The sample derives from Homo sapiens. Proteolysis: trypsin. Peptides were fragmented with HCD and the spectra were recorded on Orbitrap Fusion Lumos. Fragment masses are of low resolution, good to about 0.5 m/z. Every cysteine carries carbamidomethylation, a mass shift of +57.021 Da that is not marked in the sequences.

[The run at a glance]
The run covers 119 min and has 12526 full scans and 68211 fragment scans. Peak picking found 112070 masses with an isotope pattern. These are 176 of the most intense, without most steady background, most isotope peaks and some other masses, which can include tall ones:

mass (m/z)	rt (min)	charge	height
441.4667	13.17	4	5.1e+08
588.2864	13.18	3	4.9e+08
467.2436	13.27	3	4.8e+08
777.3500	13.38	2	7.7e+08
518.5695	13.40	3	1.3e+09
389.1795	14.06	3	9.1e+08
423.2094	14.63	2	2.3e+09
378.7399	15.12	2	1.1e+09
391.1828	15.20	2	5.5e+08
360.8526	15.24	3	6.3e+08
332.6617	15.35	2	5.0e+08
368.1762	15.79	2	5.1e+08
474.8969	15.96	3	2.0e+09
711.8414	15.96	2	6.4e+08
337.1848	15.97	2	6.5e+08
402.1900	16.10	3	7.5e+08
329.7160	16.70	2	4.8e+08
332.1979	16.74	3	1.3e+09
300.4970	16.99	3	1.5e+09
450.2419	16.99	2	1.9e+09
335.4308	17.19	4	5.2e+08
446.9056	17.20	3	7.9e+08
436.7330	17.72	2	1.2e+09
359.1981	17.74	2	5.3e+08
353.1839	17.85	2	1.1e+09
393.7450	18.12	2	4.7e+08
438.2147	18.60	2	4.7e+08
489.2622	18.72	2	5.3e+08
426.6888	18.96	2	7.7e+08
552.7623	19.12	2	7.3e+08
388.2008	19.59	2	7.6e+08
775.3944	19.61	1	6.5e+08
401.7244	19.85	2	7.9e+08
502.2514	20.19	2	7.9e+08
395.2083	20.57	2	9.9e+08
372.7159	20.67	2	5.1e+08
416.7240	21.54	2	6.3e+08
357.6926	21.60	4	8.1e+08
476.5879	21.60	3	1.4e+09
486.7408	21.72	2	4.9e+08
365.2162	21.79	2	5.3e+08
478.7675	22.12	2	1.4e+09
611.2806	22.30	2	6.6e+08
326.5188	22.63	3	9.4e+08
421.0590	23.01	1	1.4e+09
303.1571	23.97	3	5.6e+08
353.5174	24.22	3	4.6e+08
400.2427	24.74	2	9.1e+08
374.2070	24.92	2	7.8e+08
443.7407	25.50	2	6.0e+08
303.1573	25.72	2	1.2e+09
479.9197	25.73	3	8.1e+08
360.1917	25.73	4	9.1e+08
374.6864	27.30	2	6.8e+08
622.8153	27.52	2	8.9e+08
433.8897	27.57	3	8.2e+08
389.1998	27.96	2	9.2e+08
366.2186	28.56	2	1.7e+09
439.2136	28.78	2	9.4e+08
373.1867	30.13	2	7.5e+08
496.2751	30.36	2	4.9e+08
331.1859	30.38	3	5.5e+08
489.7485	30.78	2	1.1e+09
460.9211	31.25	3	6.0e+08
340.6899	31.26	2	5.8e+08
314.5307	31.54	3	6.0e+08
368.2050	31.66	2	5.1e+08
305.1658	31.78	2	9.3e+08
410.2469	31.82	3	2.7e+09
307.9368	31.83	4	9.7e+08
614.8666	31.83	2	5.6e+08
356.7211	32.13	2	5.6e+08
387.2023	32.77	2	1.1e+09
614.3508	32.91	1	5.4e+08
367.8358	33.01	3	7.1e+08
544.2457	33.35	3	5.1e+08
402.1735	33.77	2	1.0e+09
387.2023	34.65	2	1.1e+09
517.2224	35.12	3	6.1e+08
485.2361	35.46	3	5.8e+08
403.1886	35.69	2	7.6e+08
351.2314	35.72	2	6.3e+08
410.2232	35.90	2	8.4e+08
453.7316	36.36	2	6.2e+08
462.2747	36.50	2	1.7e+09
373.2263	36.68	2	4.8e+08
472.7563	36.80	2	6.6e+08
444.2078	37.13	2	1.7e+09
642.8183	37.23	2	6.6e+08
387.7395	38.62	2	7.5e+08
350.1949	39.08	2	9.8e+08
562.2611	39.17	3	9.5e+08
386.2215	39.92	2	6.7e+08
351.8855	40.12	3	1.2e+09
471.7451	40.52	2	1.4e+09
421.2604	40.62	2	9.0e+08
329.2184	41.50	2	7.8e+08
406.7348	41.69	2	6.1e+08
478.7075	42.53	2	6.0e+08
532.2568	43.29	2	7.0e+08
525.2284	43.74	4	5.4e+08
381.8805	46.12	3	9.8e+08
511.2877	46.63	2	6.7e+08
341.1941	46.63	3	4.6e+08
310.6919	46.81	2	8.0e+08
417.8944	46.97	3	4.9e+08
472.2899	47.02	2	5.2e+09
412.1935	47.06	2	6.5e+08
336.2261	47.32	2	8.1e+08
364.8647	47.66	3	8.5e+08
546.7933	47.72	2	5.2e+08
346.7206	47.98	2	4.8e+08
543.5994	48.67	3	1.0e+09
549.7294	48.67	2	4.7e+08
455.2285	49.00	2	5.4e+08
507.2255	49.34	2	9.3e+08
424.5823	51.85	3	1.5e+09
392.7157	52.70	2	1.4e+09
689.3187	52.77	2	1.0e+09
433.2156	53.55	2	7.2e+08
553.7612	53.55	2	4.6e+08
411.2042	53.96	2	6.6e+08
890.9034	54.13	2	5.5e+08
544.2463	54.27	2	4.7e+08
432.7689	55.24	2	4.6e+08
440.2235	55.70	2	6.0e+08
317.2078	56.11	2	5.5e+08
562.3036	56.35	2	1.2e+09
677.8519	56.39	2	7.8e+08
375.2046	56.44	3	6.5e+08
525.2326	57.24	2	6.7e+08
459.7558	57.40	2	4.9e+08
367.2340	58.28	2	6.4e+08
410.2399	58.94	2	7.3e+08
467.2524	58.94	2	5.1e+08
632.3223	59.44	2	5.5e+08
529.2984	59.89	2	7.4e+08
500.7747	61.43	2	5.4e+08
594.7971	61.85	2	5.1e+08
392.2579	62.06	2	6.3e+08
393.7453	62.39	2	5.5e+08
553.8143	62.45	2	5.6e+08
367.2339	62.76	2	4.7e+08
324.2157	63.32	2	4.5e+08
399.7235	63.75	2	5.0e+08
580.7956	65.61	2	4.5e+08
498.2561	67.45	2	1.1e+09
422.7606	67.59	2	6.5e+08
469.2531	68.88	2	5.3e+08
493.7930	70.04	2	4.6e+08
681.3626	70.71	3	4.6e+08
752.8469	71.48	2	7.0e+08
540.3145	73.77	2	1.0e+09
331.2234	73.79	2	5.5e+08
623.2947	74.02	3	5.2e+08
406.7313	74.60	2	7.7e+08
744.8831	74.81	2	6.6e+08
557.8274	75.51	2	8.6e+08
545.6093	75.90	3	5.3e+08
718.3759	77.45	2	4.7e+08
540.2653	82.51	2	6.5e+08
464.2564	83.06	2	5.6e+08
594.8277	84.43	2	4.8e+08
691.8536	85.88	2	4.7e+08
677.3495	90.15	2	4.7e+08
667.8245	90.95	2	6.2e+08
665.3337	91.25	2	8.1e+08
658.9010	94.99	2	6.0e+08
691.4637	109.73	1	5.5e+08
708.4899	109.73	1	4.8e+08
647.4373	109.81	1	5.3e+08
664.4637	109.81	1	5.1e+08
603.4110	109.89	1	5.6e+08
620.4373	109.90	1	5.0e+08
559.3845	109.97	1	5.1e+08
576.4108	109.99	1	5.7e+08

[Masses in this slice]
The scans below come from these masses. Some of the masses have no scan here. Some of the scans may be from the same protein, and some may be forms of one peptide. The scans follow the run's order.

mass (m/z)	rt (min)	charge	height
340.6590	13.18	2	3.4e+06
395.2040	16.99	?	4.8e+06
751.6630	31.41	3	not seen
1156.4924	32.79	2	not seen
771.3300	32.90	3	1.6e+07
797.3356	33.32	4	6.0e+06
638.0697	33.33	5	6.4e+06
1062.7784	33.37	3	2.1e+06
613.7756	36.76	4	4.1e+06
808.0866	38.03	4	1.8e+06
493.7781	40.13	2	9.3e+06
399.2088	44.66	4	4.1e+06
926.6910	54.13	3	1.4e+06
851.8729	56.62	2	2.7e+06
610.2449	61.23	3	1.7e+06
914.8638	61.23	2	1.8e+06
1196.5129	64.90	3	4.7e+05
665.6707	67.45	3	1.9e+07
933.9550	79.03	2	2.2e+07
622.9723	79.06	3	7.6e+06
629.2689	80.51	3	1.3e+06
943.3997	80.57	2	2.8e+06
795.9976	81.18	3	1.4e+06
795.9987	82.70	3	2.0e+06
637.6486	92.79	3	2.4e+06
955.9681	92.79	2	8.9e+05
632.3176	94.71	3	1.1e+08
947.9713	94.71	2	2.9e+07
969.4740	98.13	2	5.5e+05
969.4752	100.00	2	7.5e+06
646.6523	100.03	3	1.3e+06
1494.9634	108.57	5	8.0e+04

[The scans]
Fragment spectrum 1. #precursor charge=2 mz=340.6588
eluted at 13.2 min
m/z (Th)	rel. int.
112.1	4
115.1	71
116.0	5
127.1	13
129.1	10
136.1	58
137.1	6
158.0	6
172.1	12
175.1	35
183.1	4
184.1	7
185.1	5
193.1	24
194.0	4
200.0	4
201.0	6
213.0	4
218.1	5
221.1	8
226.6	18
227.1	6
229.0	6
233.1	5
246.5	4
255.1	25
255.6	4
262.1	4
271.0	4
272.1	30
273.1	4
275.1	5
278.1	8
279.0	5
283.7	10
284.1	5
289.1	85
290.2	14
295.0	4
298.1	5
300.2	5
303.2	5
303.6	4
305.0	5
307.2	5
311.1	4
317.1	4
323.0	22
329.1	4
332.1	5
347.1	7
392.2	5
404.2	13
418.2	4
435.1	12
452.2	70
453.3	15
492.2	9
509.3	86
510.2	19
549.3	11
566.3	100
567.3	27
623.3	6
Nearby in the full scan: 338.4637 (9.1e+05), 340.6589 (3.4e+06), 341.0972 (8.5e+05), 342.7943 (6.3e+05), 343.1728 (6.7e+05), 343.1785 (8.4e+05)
Labelled peaks: b2 (115.1), immonium Y (136.1), b3 (172.1), y1 (175.1), b4 (229.0), y4(2+) (255.1), y2-17 (272.1), y5(2+) (283.7), y2 (289.1), b5 (392.2), y3-17 (435.1), y3 (452.2), y3 isotope (453.3), y4-17 (492.2), y4 (509.3), y4 isotope (510.2), y5-17 (549.3), y5 (566.3), y5 isotope (567.3), y6 (623.3)
First choice: GGGGYNR (firm)
From: RNA-binding protein FUS (FUS, P35637)

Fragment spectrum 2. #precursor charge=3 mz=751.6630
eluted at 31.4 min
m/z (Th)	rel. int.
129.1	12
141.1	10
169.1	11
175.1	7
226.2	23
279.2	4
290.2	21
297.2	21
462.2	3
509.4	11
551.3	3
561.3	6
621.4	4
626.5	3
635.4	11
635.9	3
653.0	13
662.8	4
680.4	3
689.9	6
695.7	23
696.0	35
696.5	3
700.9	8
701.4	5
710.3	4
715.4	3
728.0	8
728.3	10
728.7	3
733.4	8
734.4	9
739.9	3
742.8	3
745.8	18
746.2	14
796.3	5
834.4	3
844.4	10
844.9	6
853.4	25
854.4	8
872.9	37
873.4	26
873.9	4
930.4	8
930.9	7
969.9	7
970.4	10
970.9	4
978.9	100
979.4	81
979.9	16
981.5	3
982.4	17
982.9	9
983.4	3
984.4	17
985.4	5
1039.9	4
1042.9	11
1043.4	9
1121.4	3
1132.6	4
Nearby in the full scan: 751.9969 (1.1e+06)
Labelled peaks: a2 (141.1), b2 (169.1), y1 (175.1), b3-18 (279.2), y2 (290.2), b3 (297.2), y4 (462.2), b5 (509.4), y10(2+) (561.3), b15(2+) or a7 (635.4), y21(3+) or y13-18(2+) (653.0), y22(3+) (696.0), b16(2+) (700.9), y14(2+) (710.3), y23(3+) (728.3), p-18(3+) (745.8), y7 (796.3), b10 (834.4), y18(2+) (844.4), y8 (853.4), y8 isotope (854.4), y19(2+) (872.9), y20(2+) (930.4), y21-18(2+) (969.9), y21(2+) (978.9), b22(2+) (982.4), y9 (984.4), y9 isotope (985.4), b23(2+) (1039.9), y22(2+) (1042.9), y10 (1121.4), b14 (1132.6)
First choice: APKPDGPGGGPGGSHMGGNYGDDR (firm)
From: RNA-binding protein FUS (FUS, P35637)

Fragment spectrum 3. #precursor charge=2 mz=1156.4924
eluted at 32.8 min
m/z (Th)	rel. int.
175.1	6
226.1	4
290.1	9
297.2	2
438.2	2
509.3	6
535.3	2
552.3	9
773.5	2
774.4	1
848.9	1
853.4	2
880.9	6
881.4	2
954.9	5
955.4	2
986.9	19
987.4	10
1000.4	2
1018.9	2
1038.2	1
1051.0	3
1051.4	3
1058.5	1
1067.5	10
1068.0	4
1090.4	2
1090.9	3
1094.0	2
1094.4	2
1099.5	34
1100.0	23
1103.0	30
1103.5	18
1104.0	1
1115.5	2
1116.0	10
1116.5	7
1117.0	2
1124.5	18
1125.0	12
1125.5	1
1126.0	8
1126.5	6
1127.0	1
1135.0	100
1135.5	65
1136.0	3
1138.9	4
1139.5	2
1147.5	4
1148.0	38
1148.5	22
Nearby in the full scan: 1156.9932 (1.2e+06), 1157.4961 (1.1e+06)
Labelled peaks: y1 (175.1), y2 (290.1), b5 (552.3), y19(2+) (880.9), y21(2+) (986.9), y22(2+) (1051.0), y23(2+) (1099.5), p-17(2+) (1148.5)
First choice: [Carbamyl]-APKPDGPGGGPGGSHM[Oxidation]GGNYGDDR (speculative)
From: RNA-binding protein FUS (FUS, P35637), if the peptide is right

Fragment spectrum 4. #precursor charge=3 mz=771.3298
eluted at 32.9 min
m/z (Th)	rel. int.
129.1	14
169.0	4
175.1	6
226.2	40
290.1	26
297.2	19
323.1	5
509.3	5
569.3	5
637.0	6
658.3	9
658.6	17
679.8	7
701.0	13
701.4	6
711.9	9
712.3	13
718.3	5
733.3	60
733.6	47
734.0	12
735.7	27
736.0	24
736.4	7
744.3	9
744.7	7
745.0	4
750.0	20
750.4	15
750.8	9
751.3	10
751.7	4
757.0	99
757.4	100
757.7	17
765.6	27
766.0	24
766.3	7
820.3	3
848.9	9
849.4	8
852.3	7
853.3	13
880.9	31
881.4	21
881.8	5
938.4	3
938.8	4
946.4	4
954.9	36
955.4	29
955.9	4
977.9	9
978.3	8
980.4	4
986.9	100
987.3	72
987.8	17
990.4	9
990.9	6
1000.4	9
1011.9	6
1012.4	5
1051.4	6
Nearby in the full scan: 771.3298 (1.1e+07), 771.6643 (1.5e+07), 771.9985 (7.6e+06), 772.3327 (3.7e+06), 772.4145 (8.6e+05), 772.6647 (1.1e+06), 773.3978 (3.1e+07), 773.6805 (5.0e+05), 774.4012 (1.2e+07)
Labelled peaks: y1 (175.1), y2 (290.1), b3-17 (323.1), y10(2+) (569.3), y21(3+) (658.6), y22(3+) (701.0), y14(2+) (718.3), y23(3+) (733.3), b17-18(2+) (750.0), p-18(3+) (765.6), y16-18(2+) (766.3), b9 (820.3), a10 (849.4), y18(2+) (852.3), y8 (853.3), y19(2+) (880.9), y20(2+) (938.4), b21(2+) (954.9), y21-18(2+) (977.9), y21(2+) (986.9), y9 (1000.4), b22(2+) (1011.9)
First choice: [Carbamyl]-APKPDGPGGGPGGSHM[Oxidation]GGNYGDDR (speculative); else APK[Carbamyl]PDGPGGGPGGSHM[Oxidation]GGNYGDDR (speculative)
From: RNA-binding protein FUS (FUS, P35637), if the peptide is right

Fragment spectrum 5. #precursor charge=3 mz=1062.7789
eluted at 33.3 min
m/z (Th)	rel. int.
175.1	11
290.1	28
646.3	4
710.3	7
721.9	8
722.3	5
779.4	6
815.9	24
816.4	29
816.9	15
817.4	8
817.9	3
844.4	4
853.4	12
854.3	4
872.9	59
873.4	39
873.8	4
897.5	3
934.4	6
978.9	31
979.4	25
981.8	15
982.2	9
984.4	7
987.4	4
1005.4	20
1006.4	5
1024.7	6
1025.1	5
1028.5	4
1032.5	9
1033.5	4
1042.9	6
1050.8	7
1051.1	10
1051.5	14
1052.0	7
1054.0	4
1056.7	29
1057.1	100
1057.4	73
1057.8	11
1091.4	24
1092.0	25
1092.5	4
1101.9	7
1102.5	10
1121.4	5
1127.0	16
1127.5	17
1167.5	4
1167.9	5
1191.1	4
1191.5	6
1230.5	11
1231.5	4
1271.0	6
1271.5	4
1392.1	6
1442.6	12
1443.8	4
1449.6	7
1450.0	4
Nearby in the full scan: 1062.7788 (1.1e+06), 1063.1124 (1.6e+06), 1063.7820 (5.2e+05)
Relative to scan 2, the neutral mass is about 933.35 Da heavier. The peaks in common include that scan's y8, y9, y10, y14(2+), y18(2+), y19(2+), y21(2+) and y22(2+). Moved by the same mass, divided by the ion's charge: that scan's b2 to 1102.5 (b9 here), b3 to 1230.5 (b10 here), b5 to 1442.6 (b12 here), b16(2+) to 1167.5 (b23(2+) here).
Labelled peaks: y1 (175.1), y2 (290.1), b5 (646.3), y14(2+) (710.3), b12(2+) (721.9), y7-17 (779.4), y18(2+) (844.4), y8 (853.4), y8 isotope (854.3), y19(2+) (872.9), b7 (934.4), y21(2+) (978.9), y9 (984.4), b8-18 (987.4), b8 (1005.4), b8 isotope (1006.4), y22(2+) (1042.9), p-18(3+) (1057.1), y23(2+) (1091.4), b22(2+) (1101.9), b9 (1102.5), y10 (1121.4), y24(2+) (1127.5), b23(2+) (1167.5), y25(2+) (1191.1), b10 (1230.5), b10 isotope (1231.5), y26(2+) (1271.0), b12 (1442.6), b12 isotope (1443.8)
First choice: NECNQCKAPKPDGPGGGPGGSHMGGNYGDDR (firm)
From: RNA-binding protein FUS (FUS, P35637)

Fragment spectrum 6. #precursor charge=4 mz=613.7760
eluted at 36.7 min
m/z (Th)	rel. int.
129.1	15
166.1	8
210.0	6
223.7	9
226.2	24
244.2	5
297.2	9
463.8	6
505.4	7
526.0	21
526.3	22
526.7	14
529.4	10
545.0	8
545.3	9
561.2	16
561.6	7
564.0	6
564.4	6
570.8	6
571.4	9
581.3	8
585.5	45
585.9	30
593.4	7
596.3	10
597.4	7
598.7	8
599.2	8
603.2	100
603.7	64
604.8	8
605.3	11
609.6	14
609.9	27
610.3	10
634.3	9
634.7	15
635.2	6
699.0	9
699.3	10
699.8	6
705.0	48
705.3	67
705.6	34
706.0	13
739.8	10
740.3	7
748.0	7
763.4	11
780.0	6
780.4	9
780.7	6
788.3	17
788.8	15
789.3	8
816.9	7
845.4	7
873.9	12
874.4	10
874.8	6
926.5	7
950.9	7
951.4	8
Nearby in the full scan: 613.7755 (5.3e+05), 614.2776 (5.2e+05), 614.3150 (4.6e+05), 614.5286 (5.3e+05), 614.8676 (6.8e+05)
Labelled peaks: y2(2+) (166.1), y3(2+) (223.7), y9(2+) (505.4), b13(2+) or y16(3+) (545.0), y4 (561.2), y17(3+) (564.0), y10(2+) (570.8), a6 (581.3), y22(3+) (705.3), y14(2+) (739.8), b8 (763.4), y15(2+) (788.3), y16(2+) (816.9), y17(2+) (845.4), y18(2+) (873.9), y20(2+) (951.4)
First choice: [Carbamyl]-APKPDGPGGGPGGSHMGGNYGDDRR (tentative); else APK[Carbamyl]PDGPGGGPGGSHMGGNYGDDRR (speculative)
From: RNA-binding protein FUS (FUS, P35637), if the peptide is right

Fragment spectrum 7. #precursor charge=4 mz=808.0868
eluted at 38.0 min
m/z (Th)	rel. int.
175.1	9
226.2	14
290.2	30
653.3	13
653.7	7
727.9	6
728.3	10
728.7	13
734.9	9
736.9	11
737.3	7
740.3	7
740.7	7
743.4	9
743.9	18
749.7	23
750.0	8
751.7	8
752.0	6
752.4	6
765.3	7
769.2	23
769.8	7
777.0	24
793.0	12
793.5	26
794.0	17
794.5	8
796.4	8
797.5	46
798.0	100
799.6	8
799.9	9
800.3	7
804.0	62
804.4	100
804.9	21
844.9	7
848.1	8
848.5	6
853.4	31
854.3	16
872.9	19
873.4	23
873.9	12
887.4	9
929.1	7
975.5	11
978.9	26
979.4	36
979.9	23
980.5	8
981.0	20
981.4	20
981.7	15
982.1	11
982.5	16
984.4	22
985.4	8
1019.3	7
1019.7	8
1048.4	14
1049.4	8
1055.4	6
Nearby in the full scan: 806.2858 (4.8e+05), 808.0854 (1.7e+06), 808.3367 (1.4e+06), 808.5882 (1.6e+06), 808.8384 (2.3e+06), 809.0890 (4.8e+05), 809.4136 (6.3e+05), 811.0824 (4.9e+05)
Labelled peaks: y1 (175.1), y2 (290.2), y23(3+) (728.3), b12(2+) (743.4), y7 (796.4), y8 (853.4), y8 isotope (854.3), y19(2+) (872.9), y21(2+) (979.4), y9 (984.4), y9 isotope (985.4), b8 (1048.4), b8 isotope (1049.4)
First choice: [Carbamyl]-NECNQCKAPKPDGPGGGPGGSHMGGNYGDDR (speculative); else NECNQCK[Carbamyl]APKPDGPGGGPGGSHMGGNYGDDR (speculative)
From: RNA-binding protein FUS (FUS, P35637), if the peptide is right

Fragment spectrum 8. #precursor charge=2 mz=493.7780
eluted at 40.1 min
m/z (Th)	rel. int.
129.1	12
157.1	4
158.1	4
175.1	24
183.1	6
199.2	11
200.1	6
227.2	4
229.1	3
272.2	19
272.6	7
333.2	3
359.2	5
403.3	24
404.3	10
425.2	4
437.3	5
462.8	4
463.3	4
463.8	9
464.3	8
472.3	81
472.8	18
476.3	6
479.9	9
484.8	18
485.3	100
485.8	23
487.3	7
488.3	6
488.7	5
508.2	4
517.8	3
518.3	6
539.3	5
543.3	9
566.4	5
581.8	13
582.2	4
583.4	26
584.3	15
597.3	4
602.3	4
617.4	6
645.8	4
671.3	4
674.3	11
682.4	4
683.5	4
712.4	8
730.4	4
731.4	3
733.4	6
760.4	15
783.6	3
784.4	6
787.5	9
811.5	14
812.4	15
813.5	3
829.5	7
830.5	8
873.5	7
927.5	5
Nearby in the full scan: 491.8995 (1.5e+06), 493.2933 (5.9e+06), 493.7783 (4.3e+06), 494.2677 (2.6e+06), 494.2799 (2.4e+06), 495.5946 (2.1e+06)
Labelled peaks: y1-18 (157.1), y1-17 (158.1), y1 (175.1), y3 (333.2), p-18(2+) (484.8), y6-17 (543.3), b6 (597.3), y7 (617.4), y8 (674.3), y9 (787.5), b9 (812.4), b9 isotope (813.5)
First choice: [Carbamyl]-RLGGGLGGTR (fair)
From: U1 small nuclear ribonucleoprotein 70 kDa (SNRNP70, P08621), if the peptide is right

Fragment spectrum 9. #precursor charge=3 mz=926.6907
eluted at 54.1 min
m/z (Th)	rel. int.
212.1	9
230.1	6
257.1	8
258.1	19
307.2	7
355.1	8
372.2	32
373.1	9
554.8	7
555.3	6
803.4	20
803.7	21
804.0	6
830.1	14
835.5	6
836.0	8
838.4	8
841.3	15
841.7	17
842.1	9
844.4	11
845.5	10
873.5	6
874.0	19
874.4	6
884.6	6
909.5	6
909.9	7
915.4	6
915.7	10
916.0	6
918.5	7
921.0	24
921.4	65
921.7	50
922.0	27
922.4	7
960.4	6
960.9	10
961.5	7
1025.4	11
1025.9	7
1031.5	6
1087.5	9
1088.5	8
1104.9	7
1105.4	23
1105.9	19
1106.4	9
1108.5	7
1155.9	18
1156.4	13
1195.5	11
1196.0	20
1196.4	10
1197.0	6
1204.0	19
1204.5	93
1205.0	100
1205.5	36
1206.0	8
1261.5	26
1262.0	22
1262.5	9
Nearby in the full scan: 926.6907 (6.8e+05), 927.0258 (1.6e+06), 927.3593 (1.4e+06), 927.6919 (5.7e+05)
Labelled peaks: a2 (230.1), b2 (258.1), y2 (307.2), b3-17 or y5(2+) (355.1), b3 (372.2), b3 isotope (373.1), y8(2+) (554.8), y18(3+) (803.4), y12(2+) (830.1), b13(2+) (836.0), y6 (838.4), b7-18 or y19(3+) (841.3), y20(3+) (873.5), p-18(3+) (921.0), y14(2+) (960.4), y16(2+) (1105.4), y8 (1108.5), y17(2+) (1155.9), y18(2+) (1204.0), y19(2+) (1261.5)
First choice: CPNPTCENM[Oxidation]NFSW[Oxidation]RNECNQCK (fair)
From: RNA-binding protein FUS (FUS, P35637), if the peptide is right

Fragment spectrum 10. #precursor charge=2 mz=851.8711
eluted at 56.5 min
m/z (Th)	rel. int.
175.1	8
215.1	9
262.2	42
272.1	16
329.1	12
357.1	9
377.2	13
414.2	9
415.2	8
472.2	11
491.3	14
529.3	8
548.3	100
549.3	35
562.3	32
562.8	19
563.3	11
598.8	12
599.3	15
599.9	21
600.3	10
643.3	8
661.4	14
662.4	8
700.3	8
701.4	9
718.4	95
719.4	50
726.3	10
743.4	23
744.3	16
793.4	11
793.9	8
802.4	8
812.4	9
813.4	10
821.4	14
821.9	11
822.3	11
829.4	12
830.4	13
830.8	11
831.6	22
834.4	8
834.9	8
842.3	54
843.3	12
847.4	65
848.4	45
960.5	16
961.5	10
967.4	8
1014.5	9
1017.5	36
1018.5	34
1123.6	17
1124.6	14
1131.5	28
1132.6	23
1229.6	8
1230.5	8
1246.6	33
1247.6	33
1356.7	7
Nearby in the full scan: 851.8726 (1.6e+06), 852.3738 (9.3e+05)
Labelled peaks: y1 (175.1), b3 (215.1), y2 (262.2), b4 (272.1), b5 (329.1), y3 (377.2), y4 (491.3), y5 (548.3), y5 isotope (549.3), y6-18 (643.3), y6 (661.4), y6 isotope (662.4), y7-18 (700.3), y7-17 (701.4), y7 (718.4), y7 isotope (719.4), b9-17 (726.3), b9 (743.4), y17(2+) (802.4), y8-18 (829.4), y8-17 (830.4), y8 (847.4), y8 isotope (848.4), y9 (960.5), y9 isotope (961.5), b11-18 (967.4), a12 (1014.5), y10 (1017.5), y11 (1131.5), y11 isotope (1132.6), y12-17 (1229.6), y12 (1246.6), y13-18 (1356.7)
First choice: [Carbamyl]-GGGGGQDNGLEGLGNDSR (good)
From: U1 small nuclear ribonucleoprotein 70 kDa (SNRNP70, P08621)

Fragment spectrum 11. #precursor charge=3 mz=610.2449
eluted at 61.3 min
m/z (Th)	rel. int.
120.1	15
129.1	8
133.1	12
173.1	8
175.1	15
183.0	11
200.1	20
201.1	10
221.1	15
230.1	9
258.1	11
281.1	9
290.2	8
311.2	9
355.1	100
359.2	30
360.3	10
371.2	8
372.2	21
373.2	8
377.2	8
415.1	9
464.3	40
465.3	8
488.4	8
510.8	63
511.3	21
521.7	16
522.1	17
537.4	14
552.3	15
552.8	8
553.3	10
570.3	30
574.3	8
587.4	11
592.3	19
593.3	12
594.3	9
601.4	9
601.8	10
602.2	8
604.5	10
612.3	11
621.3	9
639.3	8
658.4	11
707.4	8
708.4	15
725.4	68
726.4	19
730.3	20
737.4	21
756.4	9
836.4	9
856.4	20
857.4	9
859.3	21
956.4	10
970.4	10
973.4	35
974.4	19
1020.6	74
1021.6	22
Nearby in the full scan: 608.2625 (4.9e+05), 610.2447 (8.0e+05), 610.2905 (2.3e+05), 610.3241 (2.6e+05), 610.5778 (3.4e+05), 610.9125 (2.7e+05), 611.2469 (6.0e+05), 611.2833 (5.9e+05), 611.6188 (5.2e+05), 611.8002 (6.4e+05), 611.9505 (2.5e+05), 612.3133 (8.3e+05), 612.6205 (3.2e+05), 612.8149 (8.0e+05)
Labelled peaks: immonium F (120.1), a1 (133.1), y1 (175.1), a2 (230.1), b2 (258.1), b3-17 (355.1), y2-18 (359.2), y2-18 isotope (360.3), b3 (372.2), y2 (377.2), y3 (464.3), y3 isotope (465.3), b5-18 (552.3), b9(2+) (552.8), b5 (570.3), p-18(3+) (604.5), y5-18 (707.4), y5 (725.4), y5 isotope (726.4), b6 (730.3), y6 (856.4), y6 isotope (857.4), b7 (859.3), y7 (970.4), b8 (973.4), b8 isotope (974.4)
First choice: CPNPTCENMNFSW[Oxidation]R (good)
From: RNA-binding protein FUS (FUS, P35637)

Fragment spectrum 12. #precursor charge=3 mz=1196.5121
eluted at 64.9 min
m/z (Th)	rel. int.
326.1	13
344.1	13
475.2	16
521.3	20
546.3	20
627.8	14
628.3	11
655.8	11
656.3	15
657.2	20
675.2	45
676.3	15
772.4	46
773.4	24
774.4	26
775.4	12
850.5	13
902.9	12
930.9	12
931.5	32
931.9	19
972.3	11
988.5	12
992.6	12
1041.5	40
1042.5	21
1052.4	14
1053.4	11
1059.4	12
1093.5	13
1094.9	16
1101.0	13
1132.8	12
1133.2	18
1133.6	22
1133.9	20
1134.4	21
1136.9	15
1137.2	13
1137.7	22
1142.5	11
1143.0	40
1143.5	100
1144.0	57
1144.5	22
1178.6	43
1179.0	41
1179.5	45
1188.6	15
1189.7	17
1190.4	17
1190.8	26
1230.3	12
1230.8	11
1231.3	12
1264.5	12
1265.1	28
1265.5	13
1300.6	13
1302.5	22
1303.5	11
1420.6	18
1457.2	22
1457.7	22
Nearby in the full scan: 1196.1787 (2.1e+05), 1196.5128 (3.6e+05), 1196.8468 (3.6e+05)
Labelled peaks: b5-18 (326.1), b5 (344.1), b6 (475.2), b7 (546.3), y13(2+) (655.8), b8-18 (657.2), b8 (675.2), b8 isotope (676.3), y7 (772.4), y7 isotope (773.4), y19(2+) (930.9), b21-18(2+) (931.9), b11 or y20(2+) (988.5), y10 (1041.5), y10 isotope (1042.5), b12 (1059.4), y23(2+) (1143.5), y24(2+) (1178.6), p-18(3+) (1190.4), y26(2+) or b28-18(2+) (1264.5), b15 (1302.5), b15 isotope (1303.5)
First choice: GGGGDMAEPSEAGDAPPDDGPPGELGPDGPDGPEEKGR with an M+1 precursor (good)
From: U1 small nuclear ribonucleoprotein 70 kDa (SNRNP70, P08621)

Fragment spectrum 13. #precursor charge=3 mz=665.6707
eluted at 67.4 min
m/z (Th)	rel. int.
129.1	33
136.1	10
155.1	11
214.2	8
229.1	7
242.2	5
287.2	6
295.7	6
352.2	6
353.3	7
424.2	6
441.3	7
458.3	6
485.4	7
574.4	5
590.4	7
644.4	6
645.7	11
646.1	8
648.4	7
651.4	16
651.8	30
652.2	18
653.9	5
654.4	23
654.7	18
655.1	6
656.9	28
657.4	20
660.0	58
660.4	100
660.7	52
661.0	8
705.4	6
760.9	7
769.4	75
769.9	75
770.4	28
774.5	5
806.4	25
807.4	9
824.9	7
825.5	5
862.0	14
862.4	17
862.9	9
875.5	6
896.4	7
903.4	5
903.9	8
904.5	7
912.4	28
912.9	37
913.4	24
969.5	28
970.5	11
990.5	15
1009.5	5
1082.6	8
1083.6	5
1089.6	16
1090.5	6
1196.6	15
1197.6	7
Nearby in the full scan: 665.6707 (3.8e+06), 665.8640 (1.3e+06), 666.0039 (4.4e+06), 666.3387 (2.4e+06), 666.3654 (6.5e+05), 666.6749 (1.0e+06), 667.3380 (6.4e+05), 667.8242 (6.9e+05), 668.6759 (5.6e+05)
Labelled peaks: y1-18 (129.1), immonium Y (136.1), y3-18 (287.2), y5(2+) (295.7), y6(2+) (353.3), b4-17 (441.3), b4 (458.3), y8(2+) (485.4), y5 (590.4), b11(2+) (645.7), p-18(3+) (660.0), y6 (705.4), y13(2+) (769.4), y7 (806.4), y7 isotope (807.4), y15(2+) (862.0), y16-18(2+) (903.4), y16(2+) (912.9), y8 (969.5), y8 isotope (970.5), b9-17 (1009.5), y9 (1082.6), y9 isotope (1083.6), y10 (1196.6), y10 isotope (1197.6)
First choice: [Carbamyl]-KTGQPMINLYTDRETGK (fair); else K[Carbamyl]TGQPMINLYTDRETGK (speculative)
From: RNA-binding protein FUS (FUS, P35637)

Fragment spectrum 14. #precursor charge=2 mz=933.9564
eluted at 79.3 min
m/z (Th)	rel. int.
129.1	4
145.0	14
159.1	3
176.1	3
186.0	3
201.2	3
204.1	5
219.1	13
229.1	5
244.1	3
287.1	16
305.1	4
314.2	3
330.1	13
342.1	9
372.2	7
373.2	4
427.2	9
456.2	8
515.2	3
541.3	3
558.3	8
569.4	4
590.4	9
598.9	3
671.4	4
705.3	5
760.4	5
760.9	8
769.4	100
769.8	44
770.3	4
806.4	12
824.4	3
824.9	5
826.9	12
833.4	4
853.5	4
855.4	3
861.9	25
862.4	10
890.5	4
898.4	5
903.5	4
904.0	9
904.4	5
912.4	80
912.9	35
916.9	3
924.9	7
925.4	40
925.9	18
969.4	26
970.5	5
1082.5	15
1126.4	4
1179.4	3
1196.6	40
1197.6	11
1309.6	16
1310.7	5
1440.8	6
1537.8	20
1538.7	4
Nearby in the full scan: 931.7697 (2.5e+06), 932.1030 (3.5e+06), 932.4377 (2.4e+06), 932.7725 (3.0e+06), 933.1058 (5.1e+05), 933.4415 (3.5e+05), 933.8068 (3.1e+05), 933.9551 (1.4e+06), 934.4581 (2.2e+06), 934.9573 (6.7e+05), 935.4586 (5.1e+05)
Labelled peaks: y1-18 (129.1), b1 (145.0), y2-18 (186.0), y2 (204.1), y3-18 (287.1), y3 (305.1), b3 (330.1), b4 (427.2), b5-17 (541.3), b5 (558.3), y5 (590.4), y10(2+) (598.9), b6 (671.4), y6 (705.3), y13-18(2+) (760.4), y13(2+) (769.4), y7 (806.4), y14(2+) (833.4), y15(2+) (861.9), b8 (898.4), p-18(2+) (925.4), p-17(2+) (925.9), y8 (969.4), y8 isotope (970.5), y9 (1082.5), y10-17 (1179.4), y10 (1196.6), y10 isotope (1197.6), y11 (1309.6), y11 isotope (1310.7), y12 (1440.8), y13 (1537.8), y13 isotope (1538.7)
First choice: [Carbamyl]-TGQPMINLYTDRETGK (good)
From: RNA-binding protein FUS (FUS, P35637)

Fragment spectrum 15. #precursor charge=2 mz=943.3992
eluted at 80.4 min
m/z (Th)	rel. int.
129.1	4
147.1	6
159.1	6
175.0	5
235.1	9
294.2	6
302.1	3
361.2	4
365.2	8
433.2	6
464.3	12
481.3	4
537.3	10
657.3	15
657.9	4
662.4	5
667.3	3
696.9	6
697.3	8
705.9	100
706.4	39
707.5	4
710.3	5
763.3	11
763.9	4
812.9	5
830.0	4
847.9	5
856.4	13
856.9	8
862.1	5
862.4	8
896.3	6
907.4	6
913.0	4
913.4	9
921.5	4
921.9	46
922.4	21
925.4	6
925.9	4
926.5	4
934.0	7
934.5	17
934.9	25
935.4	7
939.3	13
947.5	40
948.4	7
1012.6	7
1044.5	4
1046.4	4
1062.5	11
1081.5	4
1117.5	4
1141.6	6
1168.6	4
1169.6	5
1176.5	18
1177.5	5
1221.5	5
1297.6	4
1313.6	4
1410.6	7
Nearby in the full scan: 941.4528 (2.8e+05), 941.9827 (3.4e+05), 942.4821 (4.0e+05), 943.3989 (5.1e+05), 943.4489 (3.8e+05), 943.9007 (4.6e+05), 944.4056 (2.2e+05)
Labelled peaks: y1-18 (129.1), immonium W (159.1), b1 (175.0), y2 (294.2), b2 (361.2), y3 (365.2), y5 (537.3), y12(2+) (657.3), y13(2+) (705.9), b5 (710.3), y14(2+) (763.3), y15(2+) (856.4), b7-17 (922.4), p-18(2+) (934.5), b7 (939.3), y9 (947.5), y9 isotope (948.4), y10-18 (1044.5), y10 (1062.5), y11 (1176.5), y11 isotope (1177.5), b10 (1221.5), y12 (1313.6), y13 (1410.6)
First choice: [Carbamyl]-MWDPHNDPNAQGDAFK (good)
From: U1 small nuclear ribonucleoprotein 70 kDa (SNRNP70, P08621)

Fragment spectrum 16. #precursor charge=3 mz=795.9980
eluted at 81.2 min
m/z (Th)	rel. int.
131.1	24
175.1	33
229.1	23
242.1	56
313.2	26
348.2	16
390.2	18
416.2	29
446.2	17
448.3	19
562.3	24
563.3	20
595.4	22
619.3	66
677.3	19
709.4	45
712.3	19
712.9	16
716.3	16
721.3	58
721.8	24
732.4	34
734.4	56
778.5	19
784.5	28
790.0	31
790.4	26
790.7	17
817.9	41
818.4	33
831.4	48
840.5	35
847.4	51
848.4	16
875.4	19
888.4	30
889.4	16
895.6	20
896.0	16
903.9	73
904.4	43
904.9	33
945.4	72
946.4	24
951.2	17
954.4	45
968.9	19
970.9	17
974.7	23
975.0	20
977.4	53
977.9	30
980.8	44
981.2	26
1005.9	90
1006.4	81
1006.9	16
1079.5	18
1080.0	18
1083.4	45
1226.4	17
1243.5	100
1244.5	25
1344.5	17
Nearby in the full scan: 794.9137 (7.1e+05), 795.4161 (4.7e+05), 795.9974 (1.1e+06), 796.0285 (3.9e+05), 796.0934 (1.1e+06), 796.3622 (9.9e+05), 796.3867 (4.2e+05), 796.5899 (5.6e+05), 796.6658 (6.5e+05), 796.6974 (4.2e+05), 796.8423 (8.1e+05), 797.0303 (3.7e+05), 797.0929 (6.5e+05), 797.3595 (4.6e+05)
Labelled peaks: y1 (175.1), b7(2+) (416.2), b4 (446.2), y3 (448.3), y4 (595.4), y5 (709.4), y11-18(2+) (712.3), y11(2+) (721.3), b6 (734.4), y12(2+) (778.5), p-18(3+) (790.0), b7 (831.4), y6 (840.5), b8 (945.4), b8 isotope (946.4), y7 (954.4), y15(2+) (970.9), y8 (1083.4), y9 (1243.5), y9 isotope (1244.5), y10 (1344.5)
First choice: AGDW[Oxidation]KCPNPTCENMNFSWR (fair)
From: RNA-binding protein FUS (FUS, P35637), if the peptide is right

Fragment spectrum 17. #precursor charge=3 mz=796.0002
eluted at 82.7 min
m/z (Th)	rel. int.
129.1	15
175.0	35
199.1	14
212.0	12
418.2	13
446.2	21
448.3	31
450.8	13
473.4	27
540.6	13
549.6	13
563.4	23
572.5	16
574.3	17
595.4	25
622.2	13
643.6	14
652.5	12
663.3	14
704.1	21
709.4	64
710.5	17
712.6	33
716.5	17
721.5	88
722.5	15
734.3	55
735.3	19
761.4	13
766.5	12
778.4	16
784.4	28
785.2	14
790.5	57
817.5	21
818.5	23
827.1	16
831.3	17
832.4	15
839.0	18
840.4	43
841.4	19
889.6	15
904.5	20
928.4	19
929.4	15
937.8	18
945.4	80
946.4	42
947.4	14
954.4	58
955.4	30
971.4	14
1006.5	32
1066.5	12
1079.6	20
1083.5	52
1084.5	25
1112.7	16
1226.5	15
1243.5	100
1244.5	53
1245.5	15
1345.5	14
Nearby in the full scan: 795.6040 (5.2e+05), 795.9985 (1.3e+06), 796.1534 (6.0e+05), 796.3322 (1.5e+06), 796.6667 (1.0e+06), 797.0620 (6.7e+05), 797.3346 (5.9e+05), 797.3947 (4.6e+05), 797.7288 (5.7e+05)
Labelled peaks: b2 (129.1), y1 (175.0), a4 (418.2), b4 (446.2), y3 (448.3), b8(2+) (473.4), b10-18(2+) (563.4), b10(2+) (572.5), b5 (574.3), y4 (595.4), y9(2+) (622.2), b11(2+) (652.5), y5 (709.4), y5 isotope (710.5), y11(2+) (721.5), b6 (734.3), b6 isotope (735.3), y12(2+) (778.4), y13(2+) (827.1), b7 (831.3), y6 (840.4), y6 isotope (841.4), b8-17 (928.4), b8 (945.4), b8 isotope (946.4), y7 (954.4), y7 isotope (955.4), y8-17 (1066.5), y8 (1083.5), y8 isotope (1084.5), y9-17 (1226.5), y9 (1243.5), y9 isotope (1244.5)
First choice: AGDW[Oxidation]KCPNPTCENMNFSWR (fair)
From: RNA-binding protein FUS (FUS, P35637), if the peptide is right

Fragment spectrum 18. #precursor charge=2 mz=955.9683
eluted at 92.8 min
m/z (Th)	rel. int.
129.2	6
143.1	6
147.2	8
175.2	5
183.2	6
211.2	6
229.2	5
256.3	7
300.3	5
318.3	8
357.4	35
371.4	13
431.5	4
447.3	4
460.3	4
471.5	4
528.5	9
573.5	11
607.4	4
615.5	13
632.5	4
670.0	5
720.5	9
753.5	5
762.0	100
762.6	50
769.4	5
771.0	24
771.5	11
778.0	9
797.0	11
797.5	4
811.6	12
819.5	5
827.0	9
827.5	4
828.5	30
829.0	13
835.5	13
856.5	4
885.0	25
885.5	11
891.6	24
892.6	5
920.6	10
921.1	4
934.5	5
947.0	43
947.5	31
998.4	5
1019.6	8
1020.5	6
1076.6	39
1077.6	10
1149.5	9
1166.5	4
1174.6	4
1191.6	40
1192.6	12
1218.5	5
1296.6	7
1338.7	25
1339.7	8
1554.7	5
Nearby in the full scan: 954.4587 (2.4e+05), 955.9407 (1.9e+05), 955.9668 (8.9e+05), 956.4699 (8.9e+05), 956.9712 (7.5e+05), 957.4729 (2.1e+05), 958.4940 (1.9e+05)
Labelled peaks: y1-18 (129.2), b2 (143.1), y1 (147.2), b3 (256.3), y3 (357.4), b4 (371.4), y4 (471.5), y5 (528.5), b5 (573.5), y6 (615.5), y12(2+) (670.0), b6 (720.5), y13-18(2+) (762.0), y7 (762.6), y13(2+) (771.0), b14(2+) (778.0), y14-18(2+) (819.5), y14(2+) (828.5), b7 (835.5), y15(2+) (885.0), y8 (891.6), y16(2+) (920.6), p-18(2+) (947.0), y9 (1019.6), y10 (1076.6), y10 isotope (1077.6), b10 (1149.5), y11-17 (1174.6), y11 (1191.6), y11 isotope (1192.6), b11 (1296.6), y12 (1338.7), y12 isotope (1339.7), b14 (1554.7)
First choice: AAIDW[Oxidation]FDGKEFSGNPIK (good)
From: RNA-binding protein FUS (FUS, P35637)

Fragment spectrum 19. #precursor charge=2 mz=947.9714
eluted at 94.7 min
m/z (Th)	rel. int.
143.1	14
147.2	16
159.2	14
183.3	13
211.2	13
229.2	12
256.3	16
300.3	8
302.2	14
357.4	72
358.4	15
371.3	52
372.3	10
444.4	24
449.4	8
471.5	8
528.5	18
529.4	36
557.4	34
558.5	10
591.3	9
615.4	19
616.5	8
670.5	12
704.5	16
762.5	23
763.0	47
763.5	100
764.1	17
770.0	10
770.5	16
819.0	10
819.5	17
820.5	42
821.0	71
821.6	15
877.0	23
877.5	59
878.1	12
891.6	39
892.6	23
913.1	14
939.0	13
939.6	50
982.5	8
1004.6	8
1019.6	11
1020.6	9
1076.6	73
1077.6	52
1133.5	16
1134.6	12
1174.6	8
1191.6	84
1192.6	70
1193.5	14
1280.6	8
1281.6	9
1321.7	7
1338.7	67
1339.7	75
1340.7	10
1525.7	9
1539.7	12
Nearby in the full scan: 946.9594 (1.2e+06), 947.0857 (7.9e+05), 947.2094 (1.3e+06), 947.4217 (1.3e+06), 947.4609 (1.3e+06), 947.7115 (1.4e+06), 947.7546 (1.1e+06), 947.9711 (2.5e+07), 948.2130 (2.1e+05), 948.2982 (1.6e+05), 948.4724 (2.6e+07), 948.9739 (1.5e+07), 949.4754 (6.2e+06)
Relative to scan 18, the neutral mass is about 15.99 Da lighter. Recurring here: that scan's y5, y6, y7, y8, y9, y10, y11 and y12. Moved by the same mass: that scan's b5 to 557.4, b6 to 704.5, b7 to 819.5, b10 to 1133.5, b11 to 1280.6.
Labelled peaks: b2 (143.1), y1 (147.2), immonium W (159.2), b3 (256.3), y3 (357.4), y3 isotope (358.4), b4 (371.3), b4 isotope (372.3), y4 (471.5), y5 (528.5), a5 (529.4), b5 (557.4), b5 isotope (558.5), y6 (615.4), y6 isotope (616.5), b6 (704.5), y7 (762.5), y13(2+) (763.0), b14(2+) (770.0), b7 (819.5), y14(2+) (820.5), y15(2+) (877.0), y8 (891.6), y8 isotope (892.6), p-18(2+) (939.0), b9 (1004.6), y9 (1019.6), y9 isotope (1020.6), y10 (1076.6), y10 isotope (1077.6), b10 (1133.5), b10 isotope (1134.6), y11-17 (1174.6), y11 (1191.6), y11 isotope (1192.6), b11 (1280.6), y12-17 (1321.7), y12 (1338.7)
First choice: AAIDWFDGKEFSGNPIK (firm)
From: RNA-binding protein FUS (FUS, P35637)

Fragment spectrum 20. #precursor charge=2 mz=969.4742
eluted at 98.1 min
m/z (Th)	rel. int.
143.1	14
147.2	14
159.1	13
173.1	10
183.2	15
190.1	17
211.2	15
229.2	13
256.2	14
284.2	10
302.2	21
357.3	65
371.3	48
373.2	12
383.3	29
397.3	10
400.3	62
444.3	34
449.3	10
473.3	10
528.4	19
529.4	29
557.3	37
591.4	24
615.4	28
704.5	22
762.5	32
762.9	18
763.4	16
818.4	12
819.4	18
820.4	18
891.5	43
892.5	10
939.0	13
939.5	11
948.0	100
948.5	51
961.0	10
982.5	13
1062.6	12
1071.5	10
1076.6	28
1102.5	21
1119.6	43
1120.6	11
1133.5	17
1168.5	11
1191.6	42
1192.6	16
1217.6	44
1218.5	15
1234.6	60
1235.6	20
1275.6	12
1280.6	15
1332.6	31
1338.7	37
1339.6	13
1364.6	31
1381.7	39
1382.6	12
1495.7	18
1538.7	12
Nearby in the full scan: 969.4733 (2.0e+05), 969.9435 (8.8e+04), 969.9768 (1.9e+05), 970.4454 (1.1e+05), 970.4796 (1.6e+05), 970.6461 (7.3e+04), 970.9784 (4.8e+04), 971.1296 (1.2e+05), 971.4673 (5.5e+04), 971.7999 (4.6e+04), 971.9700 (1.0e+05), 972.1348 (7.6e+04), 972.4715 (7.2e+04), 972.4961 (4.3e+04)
Relative to scan 19, this peptide measures about 43.01 Da heavier. Recurring here: scan 19's b6, b7, y1, y3, y5, y6, y7 and y8. Moved by the same mass: that scan's y9 to 1062.6, y10 to 1119.6, y11 to 1234.6, y12 to 1381.7.
Labelled peaks: b2 (143.1), y1 (147.2), immonium W (159.1), b3 (256.2), y3 (357.3), b4 (371.3), y5 (528.4), a5 (529.4), b5 (557.3), y6 (615.4), b6 (704.5), y7 (762.5), b7 (819.4), y8 (891.5), y8 isotope (892.5), y9 (1062.6), y10 (1119.6), y10 isotope (1120.6), y11-17 (1217.6), y11-17 isotope (1218.5), y11 (1234.6), y11 isotope (1235.6), y12 (1381.7), y12 isotope (1382.6)
First choice: AAIDWFDGK[Carbamyl]EFSGNPIK (good)
From: RNA-binding protein FUS (FUS, P35637)

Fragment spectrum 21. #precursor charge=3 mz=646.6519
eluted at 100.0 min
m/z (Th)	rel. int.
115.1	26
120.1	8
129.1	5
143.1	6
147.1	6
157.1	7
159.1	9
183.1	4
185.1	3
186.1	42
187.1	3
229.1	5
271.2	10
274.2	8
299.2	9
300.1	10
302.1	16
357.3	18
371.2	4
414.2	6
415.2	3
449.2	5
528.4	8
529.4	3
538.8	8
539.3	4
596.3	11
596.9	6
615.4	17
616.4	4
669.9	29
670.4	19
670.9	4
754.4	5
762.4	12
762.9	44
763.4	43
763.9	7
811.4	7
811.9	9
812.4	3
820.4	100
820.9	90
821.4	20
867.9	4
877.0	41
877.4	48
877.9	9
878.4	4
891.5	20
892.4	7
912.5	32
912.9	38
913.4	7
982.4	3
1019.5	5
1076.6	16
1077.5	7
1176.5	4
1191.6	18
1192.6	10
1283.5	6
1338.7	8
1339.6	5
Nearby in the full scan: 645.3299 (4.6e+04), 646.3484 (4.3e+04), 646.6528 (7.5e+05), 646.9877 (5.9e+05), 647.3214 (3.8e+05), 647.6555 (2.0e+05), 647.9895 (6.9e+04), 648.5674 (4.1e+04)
The same neutral mass as scan 20, at another charge, but 2 min later. A modification may sit on another residue here, which would move the fragments between the two sites. Shared peaks include scan 20's y1, y3, y5, y6, y7 and y8.
Labelled peaks: b1 (115.1), immonium F (120.1), y1-18 (129.1), y1 (147.1), immonium W (159.1), b2 (186.1), a3 (271.2), b3 (299.2), y3 (357.3), b4 (414.2), y5 (528.4), y5 isotope (529.4), y10(2+) (538.8), y11(2+) (596.3), y6 (615.4), y6 isotope (616.4), y12(2+) (669.9), y7 (762.4), y13(2+) (762.9), y14-18(2+) (811.4), y14(2+) (820.4), y15-18(2+) (867.9), y15(2+) (877.0), y8 (891.5), y8 isotope (892.4), y16(2+) (912.9), y9 (1019.5), y10 (1076.6), y10 isotope (1077.5), b10 (1176.5), y11 (1191.6), y11 isotope (1192.6), y12 (1338.7), y12 isotope (1339.6)
First choice: [Carbamyl]-AAIDWFDGKEFSGNPIK (good)
From: RNA-binding protein FUS (FUS, P35637)

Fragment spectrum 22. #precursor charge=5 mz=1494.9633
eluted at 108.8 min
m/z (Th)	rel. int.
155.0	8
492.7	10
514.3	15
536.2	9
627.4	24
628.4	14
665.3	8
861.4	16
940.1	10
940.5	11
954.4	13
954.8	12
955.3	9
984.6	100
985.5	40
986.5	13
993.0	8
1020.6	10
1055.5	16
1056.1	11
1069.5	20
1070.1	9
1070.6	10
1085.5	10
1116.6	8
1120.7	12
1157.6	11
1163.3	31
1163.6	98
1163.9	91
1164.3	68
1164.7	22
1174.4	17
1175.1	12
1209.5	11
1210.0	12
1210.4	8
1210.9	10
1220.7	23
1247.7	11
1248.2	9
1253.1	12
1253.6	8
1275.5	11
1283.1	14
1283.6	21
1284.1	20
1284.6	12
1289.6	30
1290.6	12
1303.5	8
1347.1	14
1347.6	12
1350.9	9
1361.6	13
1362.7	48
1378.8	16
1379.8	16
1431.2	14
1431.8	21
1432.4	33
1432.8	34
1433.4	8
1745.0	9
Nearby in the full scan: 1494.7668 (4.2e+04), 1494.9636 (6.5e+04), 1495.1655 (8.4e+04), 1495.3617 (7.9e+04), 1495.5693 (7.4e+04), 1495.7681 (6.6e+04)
Labelled peaks: none made
First choice: no confident match

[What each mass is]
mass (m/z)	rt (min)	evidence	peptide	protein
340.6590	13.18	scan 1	GGGGYNR	FUS
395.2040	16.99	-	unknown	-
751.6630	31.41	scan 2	APKPDGPGGGPGGSHMGGNYGDDR	FUS
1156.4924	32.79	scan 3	[Carbamyl]-APKPDGPGGGPGGSHM[Oxidation]GGNYGDDR (only a guess)	FUS, if the peptide is right
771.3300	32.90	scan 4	[Carbamyl]-APKPDGPGGGPGGSHM[Oxidation]GGNYGDDR (only a guess)	FUS, if the peptide is right
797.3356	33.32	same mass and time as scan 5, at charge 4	NECNQCKAPKPDGPGGGPGGSHMGGNYGDDR	FUS
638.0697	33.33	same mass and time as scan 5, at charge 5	NECNQCKAPKPDGPGGGPGGSHMGGNYGDDR	FUS
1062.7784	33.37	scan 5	NECNQCKAPKPDGPGGGPGGSHMGGNYGDDR	FUS
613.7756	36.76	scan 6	[Carbamyl]-APKPDGPGGGPGGSHMGGNYGDDRR (only a guess)	FUS, if the peptide is right
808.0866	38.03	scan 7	[Carbamyl]-NECNQCKAPKPDGPGGGPGGSHMGGNYGDDR (only a guess)	FUS, if the peptide is right
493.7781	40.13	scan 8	[Carbamyl]-RLGGGLGGTR (uncertain)	SNRNP70, if the peptide is right
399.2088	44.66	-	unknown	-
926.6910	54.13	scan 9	CPNPTCENM[Oxidation]NFSW[Oxidation]RNECNQCK (uncertain)	FUS, if the peptide is right
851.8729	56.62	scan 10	[Carbamyl]-GGGGGQDNGLEGLGNDSR	SNRNP70
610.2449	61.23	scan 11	CPNPTCENMNFSW[Oxidation]R	FUS
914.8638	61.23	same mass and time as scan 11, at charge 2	CPNPTCENMNFSW[Oxidation]R	FUS
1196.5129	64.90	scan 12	GGGGDMAEPSEAGDAPPDDGPPGELGPDGPDGPEEKGR with an M+1 precursor	SNRNP70
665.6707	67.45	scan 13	[Carbamyl]-KTGQPMINLYTDRETGK (site uncertain)	FUS
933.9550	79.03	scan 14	[Carbamyl]-TGQPMINLYTDRETGK	FUS
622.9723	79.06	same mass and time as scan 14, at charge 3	[Carbamyl]-TGQPMINLYTDRETGK	FUS
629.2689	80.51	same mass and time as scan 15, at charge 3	[Carbamyl]-MWDPHNDPNAQGDAFK	SNRNP70
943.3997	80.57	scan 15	[Carbamyl]-MWDPHNDPNAQGDAFK	SNRNP70
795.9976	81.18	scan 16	AGDW[Oxidation]KCPNPTCENMNFSWR (uncertain)	FUS, if the peptide is right
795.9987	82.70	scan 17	AGDW[Oxidation]KCPNPTCENMNFSWR (uncertain)	FUS, if the peptide is right
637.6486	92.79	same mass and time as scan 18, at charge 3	AAIDW[Oxidation]FDGKEFSGNPIK	FUS
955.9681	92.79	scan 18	AAIDW[Oxidation]FDGKEFSGNPIK	FUS
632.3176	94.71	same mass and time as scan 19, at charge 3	AAIDWFDGKEFSGNPIK	FUS
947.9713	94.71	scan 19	AAIDWFDGKEFSGNPIK	FUS
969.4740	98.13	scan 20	AAIDWFDGK[Carbamyl]EFSGNPIK	FUS
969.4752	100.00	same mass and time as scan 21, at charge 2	[Carbamyl]-AAIDWFDGKEFSGNPIK	FUS
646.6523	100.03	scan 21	[Carbamyl]-AAIDWFDGKEFSGNPIK	FUS
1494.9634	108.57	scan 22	unknown	-

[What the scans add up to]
- Scans 1, 2, 5, 11, 13, 14, 18, 19, 20 and 21: 7 peptides of RNA-binding protein FUS (FUS, P35637). These scans cover residues 228-234, 316-332, 349-365 and 428-472 of its 526 residues. Scans 3, 4, 6, 7, 9, 16 and 17 may belong here too.
- Scans 10, 12 and 15: 3 peptides of U1 small nuclear ribonucleoprotein 70 kDa (SNRNP70, P08621). These scans cover residues 88-103, 311-348 and 394-411 of its 437 residues. Scan 8 may belong here too.